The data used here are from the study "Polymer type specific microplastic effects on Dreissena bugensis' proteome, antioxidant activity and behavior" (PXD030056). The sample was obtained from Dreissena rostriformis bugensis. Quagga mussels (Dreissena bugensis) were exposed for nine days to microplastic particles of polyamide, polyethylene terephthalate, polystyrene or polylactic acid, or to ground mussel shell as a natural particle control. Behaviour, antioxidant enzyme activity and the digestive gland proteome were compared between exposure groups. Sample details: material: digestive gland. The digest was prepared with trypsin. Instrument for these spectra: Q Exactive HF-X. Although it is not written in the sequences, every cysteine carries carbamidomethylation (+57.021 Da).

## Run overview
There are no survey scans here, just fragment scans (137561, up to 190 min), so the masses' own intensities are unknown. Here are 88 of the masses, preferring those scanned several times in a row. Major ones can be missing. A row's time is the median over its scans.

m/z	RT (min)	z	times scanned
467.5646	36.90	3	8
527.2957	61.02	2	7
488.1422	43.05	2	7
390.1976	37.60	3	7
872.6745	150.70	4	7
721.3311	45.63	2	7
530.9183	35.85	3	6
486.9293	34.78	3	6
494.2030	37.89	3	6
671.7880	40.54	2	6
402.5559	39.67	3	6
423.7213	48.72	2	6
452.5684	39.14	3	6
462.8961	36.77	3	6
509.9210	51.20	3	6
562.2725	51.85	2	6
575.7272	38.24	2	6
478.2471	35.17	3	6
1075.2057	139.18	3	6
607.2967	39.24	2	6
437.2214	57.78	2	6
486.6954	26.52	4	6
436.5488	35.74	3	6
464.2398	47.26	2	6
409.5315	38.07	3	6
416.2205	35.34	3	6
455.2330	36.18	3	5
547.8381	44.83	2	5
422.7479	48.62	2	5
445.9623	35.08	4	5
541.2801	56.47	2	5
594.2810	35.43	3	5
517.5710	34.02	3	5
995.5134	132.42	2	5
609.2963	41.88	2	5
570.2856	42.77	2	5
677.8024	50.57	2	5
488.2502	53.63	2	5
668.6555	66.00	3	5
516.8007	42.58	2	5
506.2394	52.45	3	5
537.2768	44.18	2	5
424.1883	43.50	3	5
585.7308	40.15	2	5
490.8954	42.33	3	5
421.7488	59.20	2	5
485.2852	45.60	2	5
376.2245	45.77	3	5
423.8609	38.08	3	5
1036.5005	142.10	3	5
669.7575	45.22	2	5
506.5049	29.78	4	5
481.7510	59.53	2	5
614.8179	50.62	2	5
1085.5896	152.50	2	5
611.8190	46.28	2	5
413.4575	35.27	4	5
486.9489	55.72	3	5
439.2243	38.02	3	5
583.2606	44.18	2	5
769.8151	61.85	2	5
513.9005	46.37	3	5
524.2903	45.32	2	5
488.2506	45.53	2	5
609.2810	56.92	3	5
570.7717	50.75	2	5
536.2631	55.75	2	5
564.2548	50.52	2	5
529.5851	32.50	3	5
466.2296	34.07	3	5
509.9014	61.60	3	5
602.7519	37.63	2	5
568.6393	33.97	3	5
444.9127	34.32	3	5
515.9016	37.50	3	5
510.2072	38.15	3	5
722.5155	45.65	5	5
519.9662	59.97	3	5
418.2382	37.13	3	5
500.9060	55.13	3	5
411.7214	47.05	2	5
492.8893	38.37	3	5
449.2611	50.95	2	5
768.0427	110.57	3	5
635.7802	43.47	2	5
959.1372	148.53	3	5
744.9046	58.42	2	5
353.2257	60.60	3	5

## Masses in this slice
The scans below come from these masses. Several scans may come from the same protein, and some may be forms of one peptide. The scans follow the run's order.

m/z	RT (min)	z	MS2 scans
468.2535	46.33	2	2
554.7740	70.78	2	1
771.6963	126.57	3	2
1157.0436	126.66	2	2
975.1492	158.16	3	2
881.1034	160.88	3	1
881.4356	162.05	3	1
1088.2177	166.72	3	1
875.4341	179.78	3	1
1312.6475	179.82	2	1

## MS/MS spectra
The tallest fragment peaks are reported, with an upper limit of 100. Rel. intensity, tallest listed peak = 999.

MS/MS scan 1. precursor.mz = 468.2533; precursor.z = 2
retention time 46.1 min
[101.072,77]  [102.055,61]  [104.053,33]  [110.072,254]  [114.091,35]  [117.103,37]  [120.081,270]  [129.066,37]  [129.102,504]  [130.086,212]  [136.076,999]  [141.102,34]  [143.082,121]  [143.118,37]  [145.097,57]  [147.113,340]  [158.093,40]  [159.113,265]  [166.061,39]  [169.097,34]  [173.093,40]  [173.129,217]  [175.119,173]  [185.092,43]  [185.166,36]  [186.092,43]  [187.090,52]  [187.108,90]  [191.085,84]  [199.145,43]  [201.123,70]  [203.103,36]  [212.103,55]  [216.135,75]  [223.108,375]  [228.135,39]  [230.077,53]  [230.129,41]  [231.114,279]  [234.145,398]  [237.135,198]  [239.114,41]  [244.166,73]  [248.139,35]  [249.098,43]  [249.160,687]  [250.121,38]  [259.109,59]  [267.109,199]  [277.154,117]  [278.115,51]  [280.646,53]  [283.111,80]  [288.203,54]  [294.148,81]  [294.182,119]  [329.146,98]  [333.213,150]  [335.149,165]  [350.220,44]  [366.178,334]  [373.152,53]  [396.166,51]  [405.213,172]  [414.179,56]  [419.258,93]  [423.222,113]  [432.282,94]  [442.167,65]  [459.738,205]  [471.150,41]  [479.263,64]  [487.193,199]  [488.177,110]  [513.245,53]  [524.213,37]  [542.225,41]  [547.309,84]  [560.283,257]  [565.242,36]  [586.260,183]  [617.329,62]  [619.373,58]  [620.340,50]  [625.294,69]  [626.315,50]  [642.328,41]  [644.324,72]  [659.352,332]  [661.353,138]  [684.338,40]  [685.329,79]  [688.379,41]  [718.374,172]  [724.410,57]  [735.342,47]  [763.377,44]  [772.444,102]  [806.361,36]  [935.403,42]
Peak identities:
147.11 y1
294.18 y2
423.22 y3
560.28 y4
280.65 y4(2+)
659.35 y5
772.44 y6
277.15 b2
642.33 b5
129.10 y1-18
130.09 y1-17
405.21 y3-18
248.14 b4-18(2+)
249.16 a2
459.74 precursor-17(2+)
350.22 internal IVH
366.18 internal VHE
396.17 internal HEF-18
414.18 internal HEF
479.26 internal IVHE
513.25 internal VHEF
102.06 immonium E
110.07 immonium H
120.08 immonium F
136.08 immonium Y
Suggested sequence: YIVHEFK 99%
Protein: Alanine--tRNA ligase (DPMN_169393, A0A9D4DV47, Dreissena polymorpha)

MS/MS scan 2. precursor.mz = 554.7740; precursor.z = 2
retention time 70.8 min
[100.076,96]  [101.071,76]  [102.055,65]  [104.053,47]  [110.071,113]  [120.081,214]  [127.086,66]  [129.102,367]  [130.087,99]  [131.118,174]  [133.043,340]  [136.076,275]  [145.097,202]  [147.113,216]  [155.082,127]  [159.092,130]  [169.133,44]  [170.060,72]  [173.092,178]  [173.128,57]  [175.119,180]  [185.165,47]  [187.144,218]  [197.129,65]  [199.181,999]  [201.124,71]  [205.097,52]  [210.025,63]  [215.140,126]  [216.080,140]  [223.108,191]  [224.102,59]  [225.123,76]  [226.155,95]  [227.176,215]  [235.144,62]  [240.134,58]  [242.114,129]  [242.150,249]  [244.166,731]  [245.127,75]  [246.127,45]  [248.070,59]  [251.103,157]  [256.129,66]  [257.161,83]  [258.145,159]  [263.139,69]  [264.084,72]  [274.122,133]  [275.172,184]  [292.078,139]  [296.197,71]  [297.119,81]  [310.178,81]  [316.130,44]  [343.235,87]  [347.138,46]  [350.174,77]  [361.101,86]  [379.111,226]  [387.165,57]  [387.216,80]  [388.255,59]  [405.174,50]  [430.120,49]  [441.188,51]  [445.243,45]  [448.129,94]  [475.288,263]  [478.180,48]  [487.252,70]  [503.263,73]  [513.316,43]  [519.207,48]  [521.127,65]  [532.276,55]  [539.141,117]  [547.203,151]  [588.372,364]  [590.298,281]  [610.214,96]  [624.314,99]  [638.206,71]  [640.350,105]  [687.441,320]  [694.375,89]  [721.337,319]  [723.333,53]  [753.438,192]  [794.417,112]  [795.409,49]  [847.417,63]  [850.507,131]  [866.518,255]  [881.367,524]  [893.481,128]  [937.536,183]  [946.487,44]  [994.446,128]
Peak identities:
147.11 y1
244.17 y2
343.24 y3
503.26 y4
590.30 y5
721.34 y6
881.37 y7
441.19 y7(2+)
994.45 y8
227.18 b2
129.10 y1-18
130.09 y1-17
226.16 y2-18
199.18 a2
347.14 internal SCV
361.10 internal CMS-18
379.11 internal CMS
478.18 internal MSCV
539.14 internal CMSC
104.05 immonium M
133.04 immonium C(cam)
Suggested sequence: ILCMSCVPK isolated at M+1 99%
Protein: Alanine--tRNA ligase (DPMN_169393, A0A9D4DV47, Dreissena polymorpha)

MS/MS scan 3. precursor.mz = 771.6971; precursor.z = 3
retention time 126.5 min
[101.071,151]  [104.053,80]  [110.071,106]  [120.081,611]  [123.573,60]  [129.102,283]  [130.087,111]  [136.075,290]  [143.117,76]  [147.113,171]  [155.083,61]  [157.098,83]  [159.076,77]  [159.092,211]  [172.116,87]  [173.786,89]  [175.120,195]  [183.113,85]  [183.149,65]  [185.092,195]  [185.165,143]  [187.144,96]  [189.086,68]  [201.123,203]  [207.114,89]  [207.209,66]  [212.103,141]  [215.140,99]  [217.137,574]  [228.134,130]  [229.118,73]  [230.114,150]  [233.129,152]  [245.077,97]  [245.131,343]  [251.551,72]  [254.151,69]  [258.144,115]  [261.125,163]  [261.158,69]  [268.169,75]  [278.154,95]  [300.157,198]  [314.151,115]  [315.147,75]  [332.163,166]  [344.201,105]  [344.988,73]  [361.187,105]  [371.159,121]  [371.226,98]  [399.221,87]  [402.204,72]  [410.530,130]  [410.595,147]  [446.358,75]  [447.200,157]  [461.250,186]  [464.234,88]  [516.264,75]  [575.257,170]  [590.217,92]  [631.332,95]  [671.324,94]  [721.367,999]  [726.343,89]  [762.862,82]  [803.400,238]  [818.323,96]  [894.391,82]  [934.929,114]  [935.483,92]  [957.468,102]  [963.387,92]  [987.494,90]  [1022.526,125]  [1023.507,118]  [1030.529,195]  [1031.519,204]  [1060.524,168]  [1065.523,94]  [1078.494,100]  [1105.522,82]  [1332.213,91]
Peak identities:
147.11 y1
461.25 y3
721.37 y5
361.19 y5(2+)
1022.53 y8
245.13 b2
344.20 b3
963.39 b8
129.10 y1-18
130.09 y1-17
258.14 y2-17
217.14 a2
399.22 internal STIP
447.20 internal PYW
575.26 internal PYWQ
101.07 immonium Q
104.05 immonium M
136.08 immonium Y
159.09 immonium W
Suggested sequence: MIVEMDDEVTQSTIPYWQK 90%
Protein: Alanine--tRNA ligase (DPMN_169393, A0A9D4DV47, Dreissena polymorpha)

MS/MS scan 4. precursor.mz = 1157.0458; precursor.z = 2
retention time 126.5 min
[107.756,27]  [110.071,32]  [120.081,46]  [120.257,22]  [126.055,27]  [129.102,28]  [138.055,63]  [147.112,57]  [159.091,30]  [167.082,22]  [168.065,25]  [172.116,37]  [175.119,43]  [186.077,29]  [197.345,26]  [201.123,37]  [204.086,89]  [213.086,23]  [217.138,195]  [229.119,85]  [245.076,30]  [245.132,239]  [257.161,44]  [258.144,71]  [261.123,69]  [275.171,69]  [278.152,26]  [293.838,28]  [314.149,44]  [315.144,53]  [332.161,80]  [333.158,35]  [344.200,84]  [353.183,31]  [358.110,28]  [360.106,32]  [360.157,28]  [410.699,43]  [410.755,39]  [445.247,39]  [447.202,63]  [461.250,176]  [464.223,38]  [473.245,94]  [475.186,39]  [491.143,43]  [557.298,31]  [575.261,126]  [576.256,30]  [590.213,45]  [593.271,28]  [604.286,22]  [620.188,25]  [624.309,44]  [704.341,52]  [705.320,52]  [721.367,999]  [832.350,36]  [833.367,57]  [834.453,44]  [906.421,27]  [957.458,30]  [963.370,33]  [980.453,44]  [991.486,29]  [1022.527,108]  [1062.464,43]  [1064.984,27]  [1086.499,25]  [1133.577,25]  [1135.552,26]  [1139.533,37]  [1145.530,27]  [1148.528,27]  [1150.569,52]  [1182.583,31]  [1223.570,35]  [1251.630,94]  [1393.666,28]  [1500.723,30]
Same neutral mass as scan 3, at another charge and at about the same time. The peaks in common include scan 3's b2, b3, b8, y1, y3, y5 and y8.
Peak identities:
147.11 y1
275.17 y2
461.25 y3
624.31 y4
721.37 y5
834.45 y6
1022.53 y8
1150.57 y9
1251.63 y10
245.13 b2
344.20 b3
473.25 b4
604.29 b5
963.37 b8
1062.46 b9
129.10 y1-18
257.16 y2-18
258.14 y2-17
704.34 y5-17
1133.58 y9-17
217.14 a2
445.25 a4
1148.53 precursor-17(2+)
201.12 internal VT
229.12 internal VE
245.08 internal DE
261.12 internal PY
315.14 internal WQ
360.11 internal DDE
360.16 internal VEM
447.20 internal PYW
475.19 internal VEMD
491.14 internal EMDD
575.26 internal PYWQ
159.09 immonium W
Suggested sequence: MIVEMDDEVTQSTIPYWQK 99%
Protein: Alanine--tRNA ligase (DPMN_169393, A0A9D4DV47, Dreissena polymorpha)

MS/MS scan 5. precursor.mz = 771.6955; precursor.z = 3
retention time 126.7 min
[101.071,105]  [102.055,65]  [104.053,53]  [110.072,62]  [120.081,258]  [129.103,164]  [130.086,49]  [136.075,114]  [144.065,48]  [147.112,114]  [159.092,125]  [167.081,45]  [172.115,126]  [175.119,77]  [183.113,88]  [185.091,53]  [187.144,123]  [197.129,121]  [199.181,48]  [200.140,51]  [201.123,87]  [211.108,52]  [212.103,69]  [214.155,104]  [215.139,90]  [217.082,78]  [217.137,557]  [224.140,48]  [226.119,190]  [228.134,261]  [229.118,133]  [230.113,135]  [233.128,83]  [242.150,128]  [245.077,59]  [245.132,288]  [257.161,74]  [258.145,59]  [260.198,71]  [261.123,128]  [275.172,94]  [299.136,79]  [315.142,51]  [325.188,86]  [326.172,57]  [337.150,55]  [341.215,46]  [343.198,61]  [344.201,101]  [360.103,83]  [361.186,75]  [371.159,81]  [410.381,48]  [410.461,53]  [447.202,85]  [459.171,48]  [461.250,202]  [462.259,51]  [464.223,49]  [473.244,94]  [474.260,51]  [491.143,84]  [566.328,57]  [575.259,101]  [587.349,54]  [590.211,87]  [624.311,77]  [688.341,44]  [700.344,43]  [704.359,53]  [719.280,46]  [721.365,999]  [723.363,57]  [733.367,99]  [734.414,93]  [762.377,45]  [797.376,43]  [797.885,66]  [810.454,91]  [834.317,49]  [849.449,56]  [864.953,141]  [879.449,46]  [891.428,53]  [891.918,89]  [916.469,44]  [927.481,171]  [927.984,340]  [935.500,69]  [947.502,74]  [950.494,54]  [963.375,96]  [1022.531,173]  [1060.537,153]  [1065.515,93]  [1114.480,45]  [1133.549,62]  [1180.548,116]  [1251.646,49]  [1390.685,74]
The same precursor as scan 3 and at about the same time. The peaks in common include that scan's b2, b3, b8, y1, y3, y5, y5(2+) and y8.
Peak identities:
147.11 y1
275.17 y2
461.25 y3
624.31 y4
721.37 y5
361.19 y5(2+)
935.50 y7
1022.53 y8
1251.65 y10
797.89 y13(2+)
245.13 b2
344.20 b3
473.24 b4
963.38 b8
129.10 y1-18
130.09 y1-17
257.16 y2-18
258.15 y2-17
1133.55 y9-17
217.14 a2
360.10 internal DDE
447.20 internal PYW
459.17 internal DDEV
491.14 internal EMDD
575.26 internal PYWQ
101.07 immonium Q
102.06 immonium E
104.05 immonium M
136.08 immonium Y
159.09 immonium W
Suggested sequence: MIVEMDDEVTQSTIPYWQK 99%
Protein: Alanine--tRNA ligase (DPMN_169393, A0A9D4DV47, Dreissena polymorpha)

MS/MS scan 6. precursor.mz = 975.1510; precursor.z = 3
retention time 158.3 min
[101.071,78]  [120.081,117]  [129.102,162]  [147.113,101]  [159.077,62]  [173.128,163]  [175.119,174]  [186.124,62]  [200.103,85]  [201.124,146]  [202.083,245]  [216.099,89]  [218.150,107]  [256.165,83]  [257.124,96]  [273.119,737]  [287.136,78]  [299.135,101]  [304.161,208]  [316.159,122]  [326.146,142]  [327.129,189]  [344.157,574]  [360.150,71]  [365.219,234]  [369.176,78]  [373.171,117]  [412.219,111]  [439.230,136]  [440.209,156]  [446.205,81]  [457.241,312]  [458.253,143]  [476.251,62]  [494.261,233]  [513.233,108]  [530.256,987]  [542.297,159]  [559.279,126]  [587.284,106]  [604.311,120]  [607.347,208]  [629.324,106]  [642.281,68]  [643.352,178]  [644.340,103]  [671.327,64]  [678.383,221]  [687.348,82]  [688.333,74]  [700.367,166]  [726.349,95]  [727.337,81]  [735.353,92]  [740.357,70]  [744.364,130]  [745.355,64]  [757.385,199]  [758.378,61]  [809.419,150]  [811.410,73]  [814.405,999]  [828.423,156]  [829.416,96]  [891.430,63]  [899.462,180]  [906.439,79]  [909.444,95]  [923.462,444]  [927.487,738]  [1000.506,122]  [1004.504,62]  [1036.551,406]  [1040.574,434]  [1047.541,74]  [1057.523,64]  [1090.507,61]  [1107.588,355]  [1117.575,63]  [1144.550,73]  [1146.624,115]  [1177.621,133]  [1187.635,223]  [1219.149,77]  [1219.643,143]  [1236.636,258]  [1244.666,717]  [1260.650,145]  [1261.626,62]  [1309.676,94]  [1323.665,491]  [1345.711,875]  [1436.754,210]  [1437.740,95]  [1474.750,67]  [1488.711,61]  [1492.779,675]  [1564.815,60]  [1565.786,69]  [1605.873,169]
Peak identities:
147.11 y1
218.15 y2
365.22 y3
494.26 y4
607.35 y5
678.38 y6
809.42 y7
923.46 y8
1036.55 y9
1107.59 y10
1236.64 y11
1323.67 y12
1436.75 y13
1564.82 y15
542.30 b6
629.32 b7
700.37 b8
828.42 b9
899.46 b10
1000.51 b11
1057.52 b12
1144.55 b13
744.36 b17(2+)
129.10 y1-18
201.12 y2-17
476.25 y4-18
906.44 y8-17
1004.50 y20-17(2+)
811.41 b9-17
671.33 b15-18(2+)
735.35 b17-18(2+)
287.14 internal SAQ
360.15 internal TGSN
101.07 immonium Q
120.08 immonium F
Suggested sequence: GGGKELSAQATGSNTGALSEALNMALEFAK 99%
Protein: Alanine--tRNA ligase (DPMN_169393, A0A9D4DV47, Dreissena polymorpha)
Probably mixed in: SNAALFTGFLLGNLPEER (2+, m/z 975.01): y1 175.12, b2 202.08, b3 273.12, y2 304.16, b4 344.16, b5 457.24, y4 530.26, b6 604.31, y6 757.39, y7 814.41, b9 909.44, y8 927.49, y9 1040.57, y11 1244.67, y12 1345.71, y13 1492.78, y14 1605.87

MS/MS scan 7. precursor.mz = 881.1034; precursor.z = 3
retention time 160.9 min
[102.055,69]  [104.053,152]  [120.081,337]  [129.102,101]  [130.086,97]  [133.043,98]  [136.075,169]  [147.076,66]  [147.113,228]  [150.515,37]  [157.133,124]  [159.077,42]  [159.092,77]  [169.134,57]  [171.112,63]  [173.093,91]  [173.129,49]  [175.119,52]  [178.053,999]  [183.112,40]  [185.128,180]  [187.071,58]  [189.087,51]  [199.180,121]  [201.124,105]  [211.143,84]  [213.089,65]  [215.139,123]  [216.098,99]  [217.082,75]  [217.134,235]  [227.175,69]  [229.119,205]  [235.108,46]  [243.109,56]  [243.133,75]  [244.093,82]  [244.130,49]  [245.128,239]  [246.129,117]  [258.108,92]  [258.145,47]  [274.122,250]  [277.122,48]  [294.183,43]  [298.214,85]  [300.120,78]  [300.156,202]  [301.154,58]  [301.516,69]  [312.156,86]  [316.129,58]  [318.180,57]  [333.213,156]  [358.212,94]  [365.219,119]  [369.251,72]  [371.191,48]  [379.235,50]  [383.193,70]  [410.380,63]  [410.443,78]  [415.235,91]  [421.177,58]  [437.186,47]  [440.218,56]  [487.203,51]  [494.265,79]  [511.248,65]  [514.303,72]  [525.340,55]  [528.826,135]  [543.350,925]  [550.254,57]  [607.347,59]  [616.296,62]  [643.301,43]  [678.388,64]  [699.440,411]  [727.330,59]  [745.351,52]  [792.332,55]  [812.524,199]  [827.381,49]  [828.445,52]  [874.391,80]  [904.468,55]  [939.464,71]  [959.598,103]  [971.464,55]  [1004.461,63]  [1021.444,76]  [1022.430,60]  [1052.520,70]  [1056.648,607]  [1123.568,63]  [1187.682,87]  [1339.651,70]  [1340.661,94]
Peak identities:
147.11 y1
365.22 y3
183.11 y3(2+)
494.27 y4
607.35 y5
678.39 y6
939.46 y8
1123.57 y10
1339.65 y12
243.13 b2
129.10 y1-18
130.09 y1-17
201.12 y2-17
312.16 b3-18
383.19 b4-18
511.25 b5-18
827.38 b9-18
102.06 a1
215.14 a2
104.05 immonium M
120.08 immonium F
1340.66 y12 M+1
Suggested sequence: ELSAQATGSNTGALSEALNM[+15.9949]ALEFAK isolated at M+1 85% or another sequence or form 15%
Protein: Alanine--tRNA ligase (DPMN_169393, A0A9D4DV47, Dreissena polymorpha)

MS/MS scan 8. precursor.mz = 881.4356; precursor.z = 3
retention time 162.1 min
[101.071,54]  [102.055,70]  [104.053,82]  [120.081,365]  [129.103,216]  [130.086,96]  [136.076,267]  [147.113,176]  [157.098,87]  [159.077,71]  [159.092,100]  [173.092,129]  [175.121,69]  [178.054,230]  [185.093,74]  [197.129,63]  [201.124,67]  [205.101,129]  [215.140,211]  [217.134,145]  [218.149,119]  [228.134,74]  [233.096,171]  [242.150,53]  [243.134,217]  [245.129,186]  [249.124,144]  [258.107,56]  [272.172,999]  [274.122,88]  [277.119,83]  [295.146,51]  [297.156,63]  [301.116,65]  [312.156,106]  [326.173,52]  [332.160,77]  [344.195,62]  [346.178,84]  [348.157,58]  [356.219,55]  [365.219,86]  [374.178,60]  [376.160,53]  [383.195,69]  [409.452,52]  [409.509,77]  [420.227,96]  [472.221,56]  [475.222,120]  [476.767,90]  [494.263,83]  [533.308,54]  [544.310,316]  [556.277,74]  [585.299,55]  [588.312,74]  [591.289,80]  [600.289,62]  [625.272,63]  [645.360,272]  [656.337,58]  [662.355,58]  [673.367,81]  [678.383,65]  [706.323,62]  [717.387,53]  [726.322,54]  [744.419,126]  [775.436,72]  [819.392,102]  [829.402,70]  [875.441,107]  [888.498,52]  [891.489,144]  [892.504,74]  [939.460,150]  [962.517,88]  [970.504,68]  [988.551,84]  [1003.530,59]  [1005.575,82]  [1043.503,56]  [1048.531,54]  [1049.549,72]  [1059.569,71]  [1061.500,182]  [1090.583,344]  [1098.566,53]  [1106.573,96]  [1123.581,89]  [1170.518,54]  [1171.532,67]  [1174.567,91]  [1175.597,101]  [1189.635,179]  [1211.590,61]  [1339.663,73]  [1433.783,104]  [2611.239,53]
Peak identities:
147.11 y1
218.15 y2
365.22 y3
494.26 y4
678.38 y6
939.46 y8
1123.58 y10
1339.66 y12
243.13 b2
129.10 y1-18
130.09 y1-17
201.12 y2-17
988.55 y9-64
312.16 b3-18
383.20 b4-18
1171.53 b13-17
102.06 a1
215.14 a2
242.15 internal GAL
348.16 internal EFA
101.07 immonium Q
104.05 immonium M
120.08 immonium F
Suggested sequence: ELSAQATGSNTGALSEALNM[+15.9949]ALEFAK isolated at M+2 90%
Protein: Alanine--tRNA ligase (DPMN_169393, A0A9D4DV47, Dreissena polymorpha)

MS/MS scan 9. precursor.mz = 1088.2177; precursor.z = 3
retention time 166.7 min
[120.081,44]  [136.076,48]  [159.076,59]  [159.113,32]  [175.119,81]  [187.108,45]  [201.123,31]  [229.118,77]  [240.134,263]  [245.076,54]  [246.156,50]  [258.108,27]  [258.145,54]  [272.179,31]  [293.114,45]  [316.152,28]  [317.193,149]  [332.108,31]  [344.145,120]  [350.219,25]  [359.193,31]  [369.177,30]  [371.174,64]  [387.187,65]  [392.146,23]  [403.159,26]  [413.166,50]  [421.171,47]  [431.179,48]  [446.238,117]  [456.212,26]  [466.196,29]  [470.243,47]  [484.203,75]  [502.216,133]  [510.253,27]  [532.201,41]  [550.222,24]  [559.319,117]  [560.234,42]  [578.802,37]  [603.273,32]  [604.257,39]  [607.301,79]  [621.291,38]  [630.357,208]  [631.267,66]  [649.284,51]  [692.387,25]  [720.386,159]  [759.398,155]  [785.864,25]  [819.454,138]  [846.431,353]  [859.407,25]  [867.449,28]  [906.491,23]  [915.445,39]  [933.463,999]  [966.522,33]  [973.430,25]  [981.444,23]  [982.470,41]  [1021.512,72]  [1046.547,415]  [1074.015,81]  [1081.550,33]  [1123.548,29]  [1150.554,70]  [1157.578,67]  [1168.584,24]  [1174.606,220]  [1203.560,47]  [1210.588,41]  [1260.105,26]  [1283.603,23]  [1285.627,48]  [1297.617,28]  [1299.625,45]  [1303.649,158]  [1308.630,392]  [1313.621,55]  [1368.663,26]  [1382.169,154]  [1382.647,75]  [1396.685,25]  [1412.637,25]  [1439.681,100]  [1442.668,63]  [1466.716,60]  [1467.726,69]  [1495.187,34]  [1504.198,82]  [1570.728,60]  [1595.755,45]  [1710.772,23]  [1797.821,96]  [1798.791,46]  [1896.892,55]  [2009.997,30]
Peak identities: none made
Suggested sequence: no reliable match

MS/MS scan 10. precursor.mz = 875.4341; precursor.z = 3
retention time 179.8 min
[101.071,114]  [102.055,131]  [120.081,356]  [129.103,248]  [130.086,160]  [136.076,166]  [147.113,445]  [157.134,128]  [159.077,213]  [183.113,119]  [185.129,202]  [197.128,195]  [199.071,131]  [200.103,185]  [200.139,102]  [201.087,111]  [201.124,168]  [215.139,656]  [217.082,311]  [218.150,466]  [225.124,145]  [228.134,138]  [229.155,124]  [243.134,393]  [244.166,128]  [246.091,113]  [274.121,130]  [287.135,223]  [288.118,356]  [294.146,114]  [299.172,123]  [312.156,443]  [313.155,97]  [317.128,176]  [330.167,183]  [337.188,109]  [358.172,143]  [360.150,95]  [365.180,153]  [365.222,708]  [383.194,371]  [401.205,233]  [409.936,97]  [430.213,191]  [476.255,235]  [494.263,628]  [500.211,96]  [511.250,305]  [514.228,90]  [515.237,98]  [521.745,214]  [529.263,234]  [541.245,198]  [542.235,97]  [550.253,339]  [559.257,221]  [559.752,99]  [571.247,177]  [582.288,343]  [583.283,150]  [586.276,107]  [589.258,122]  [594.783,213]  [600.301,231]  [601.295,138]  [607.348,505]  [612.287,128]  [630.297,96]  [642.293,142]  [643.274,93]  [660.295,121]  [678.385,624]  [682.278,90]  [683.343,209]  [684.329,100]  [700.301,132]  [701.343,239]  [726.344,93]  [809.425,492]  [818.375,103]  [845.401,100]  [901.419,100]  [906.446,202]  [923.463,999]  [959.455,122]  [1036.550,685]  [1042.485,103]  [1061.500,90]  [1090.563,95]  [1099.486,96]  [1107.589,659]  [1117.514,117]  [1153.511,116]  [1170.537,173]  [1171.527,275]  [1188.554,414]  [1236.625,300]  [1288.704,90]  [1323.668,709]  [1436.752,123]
Relative to scan 6, the neutral mass is about 299.15 Da lighter. The peaks in common include scan 6's y6, y7, y8, y9, y10, y11, y12 and y13. Shifted by that mass: that scan's b7 to 330.17 (b3 here), b9 to 529.26 (b5 here), b10 to 600.30 (b6 here), b11 to 701.34 (b7 here), b13 to 845.40 (b9 here).
Peak identities:
147.11 y1
218.15 y2
365.22 y3
183.11 y3(2+)
494.26 y4
607.35 y5
678.39 y6
809.43 y7
923.46 y8
1036.55 y9
1107.59 y10
1236.63 y11
1323.67 y12
1436.75 y13
243.13 b2
330.17 b3
401.21 b4
529.26 b5
600.30 b6
701.34 b7
845.40 b9
959.46 b10
1117.51 b12
1188.55 b13
129.10 y1-18
130.09 y1-17
200.14 y2-18
201.12 y2-17
476.26 y4-18
906.45 y8-17
1090.56 y10-17
225.12 b2-18
312.16 b3-18
383.19 b4-18
511.25 b5-18
582.29 b6-18
683.34 b7-18
684.33 b7-17
1042.49 b11-18
1170.54 b13-18
1171.53 b13-17
102.06 a1
215.14 a2
157.13 internal AL-28
159.08 internal SA
185.13 internal AL
199.07 internal SE-18
200.10 internal AQ
201.09 internal EA
217.08 internal SE
228.13 internal LN
246.09 internal NM
287.14 internal SAQ
288.12 internal SEA
299.17 internal ALN
317.13 internal NMA
358.17 internal SAQA
360.15 internal TGSN
430.21 internal ALNM
101.07 immonium Q
120.08 immonium F
Suggested sequence: ELSAQATGSNTGALSEALNMALEFAK 99%
Protein: Alanine--tRNA ligase (DPMN_169393, A0A9D4DV47, Dreissena polymorpha)

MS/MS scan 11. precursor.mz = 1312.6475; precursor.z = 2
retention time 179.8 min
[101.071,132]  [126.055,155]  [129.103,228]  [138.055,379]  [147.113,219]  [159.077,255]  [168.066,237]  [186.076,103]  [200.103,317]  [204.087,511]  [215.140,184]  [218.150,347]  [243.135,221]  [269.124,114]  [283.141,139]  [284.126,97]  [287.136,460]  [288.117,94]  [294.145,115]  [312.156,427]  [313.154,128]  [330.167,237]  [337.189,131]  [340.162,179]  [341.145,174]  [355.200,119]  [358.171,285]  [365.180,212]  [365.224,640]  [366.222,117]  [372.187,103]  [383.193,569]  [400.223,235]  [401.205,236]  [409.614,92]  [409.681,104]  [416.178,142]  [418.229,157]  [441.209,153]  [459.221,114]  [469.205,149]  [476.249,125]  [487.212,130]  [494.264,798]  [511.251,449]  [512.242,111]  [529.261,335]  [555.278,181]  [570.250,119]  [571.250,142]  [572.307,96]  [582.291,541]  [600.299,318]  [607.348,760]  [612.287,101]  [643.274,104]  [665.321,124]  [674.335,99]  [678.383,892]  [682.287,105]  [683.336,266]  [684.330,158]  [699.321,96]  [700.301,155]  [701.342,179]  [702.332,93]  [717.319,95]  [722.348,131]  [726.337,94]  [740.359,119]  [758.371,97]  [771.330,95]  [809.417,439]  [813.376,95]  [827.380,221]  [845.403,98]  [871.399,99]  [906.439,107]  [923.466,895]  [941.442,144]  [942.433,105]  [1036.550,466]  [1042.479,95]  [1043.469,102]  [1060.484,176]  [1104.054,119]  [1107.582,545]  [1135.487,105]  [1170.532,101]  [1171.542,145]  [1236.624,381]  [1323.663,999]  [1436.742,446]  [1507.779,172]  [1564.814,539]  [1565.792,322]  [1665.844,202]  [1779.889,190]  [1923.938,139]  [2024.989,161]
The same neutral mass as scan 10, at another charge and at about the same time. Shared peaks include scan 10's y6, y7, y8, y9, y10, y11, y12 and y13.
Peak identities:
147.11 y1
218.15 y2
365.22 y3
494.26 y4
607.35 y5
678.38 y6
809.42 y7
923.47 y8
1036.55 y9
1107.58 y10
1236.62 y11
1323.66 y12
1436.74 y13
1507.78 y14
1564.81 y15
1665.84 y16
1779.89 y17
1923.94 y19
2024.99 y20
243.14 b2
330.17 b3
401.21 b4
529.26 b5
600.30 b6
701.34 b7
758.37 b8
845.40 b9
1060.48 b11
129.10 y1-18
476.25 y4-18
906.44 y8-17
1104.05 y22-17(2+)
312.16 b3-18
383.19 b4-18
511.25 b5-18
512.24 b5-17
582.29 b6-18
683.34 b7-18
684.33 b7-17
740.36 b8-18
827.38 b9-18
941.44 b10-18
942.43 b10-17
1042.48 b11-18
1043.47 b11-17
1170.53 b13-18
1171.54 b13-17
215.14 a2
572.31 a6
159.08 internal SA
200.10 internal AQ
269.12 internal SAQ-18
287.14 internal SAQ
288.12 internal SEA
358.17 internal SAQA
372.19 internal AQAT
101.07 immonium Q
Suggested sequence: ELSAQATGSNTGALSEALNMALEFAK 99%
Protein: Alanine--tRNA ligase (DPMN_169393, A0A9D4DV47, Dreissena polymorpha)

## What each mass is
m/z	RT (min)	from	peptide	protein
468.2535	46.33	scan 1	YIVHEFK	Alanine--tRNA ligase (A0A9D4DV47)
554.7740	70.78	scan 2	ILCMSCVPK isolated at M+1	Alanine--tRNA ligase (A0A9D4DV47)
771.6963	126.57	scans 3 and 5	MIVEMDDEVTQSTIPYWQK	Alanine--tRNA ligase (A0A9D4DV47)
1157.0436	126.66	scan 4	MIVEMDDEVTQSTIPYWQK	Alanine--tRNA ligase (A0A9D4DV47)
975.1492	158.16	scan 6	GGGKELSAQATGSNTGALSEALNMALEFAK	Alanine--tRNA ligase (A0A9D4DV47)
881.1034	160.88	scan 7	ELSAQATGSNTGALSEALNM[+15.9949]ALEFAK isolated at M+1	Alanine--tRNA ligase (A0A9D4DV47)
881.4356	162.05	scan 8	ELSAQATGSNTGALSEALNM[+15.9949]ALEFAK isolated at M+2	Alanine--tRNA ligase (A0A9D4DV47)
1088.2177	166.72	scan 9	not assigned	-
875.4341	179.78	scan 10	ELSAQATGSNTGALSEALNMALEFAK	Alanine--tRNA ligase (A0A9D4DV47)
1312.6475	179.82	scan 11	ELSAQATGSNTGALSEALNMALEFAK	Alanine--tRNA ligase (A0A9D4DV47)

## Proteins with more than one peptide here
- Scans 1, 2, 3, 4, 5, 6, 7, 8, 10 and 11: 5 peptides of Alanine--tRNA ligase (DPMN_169393, A0A9D4DV47, Dreissena polymorpha). These scans cover residues 635-653, 698-704, 740-748 and 772-801 of its 805 residues.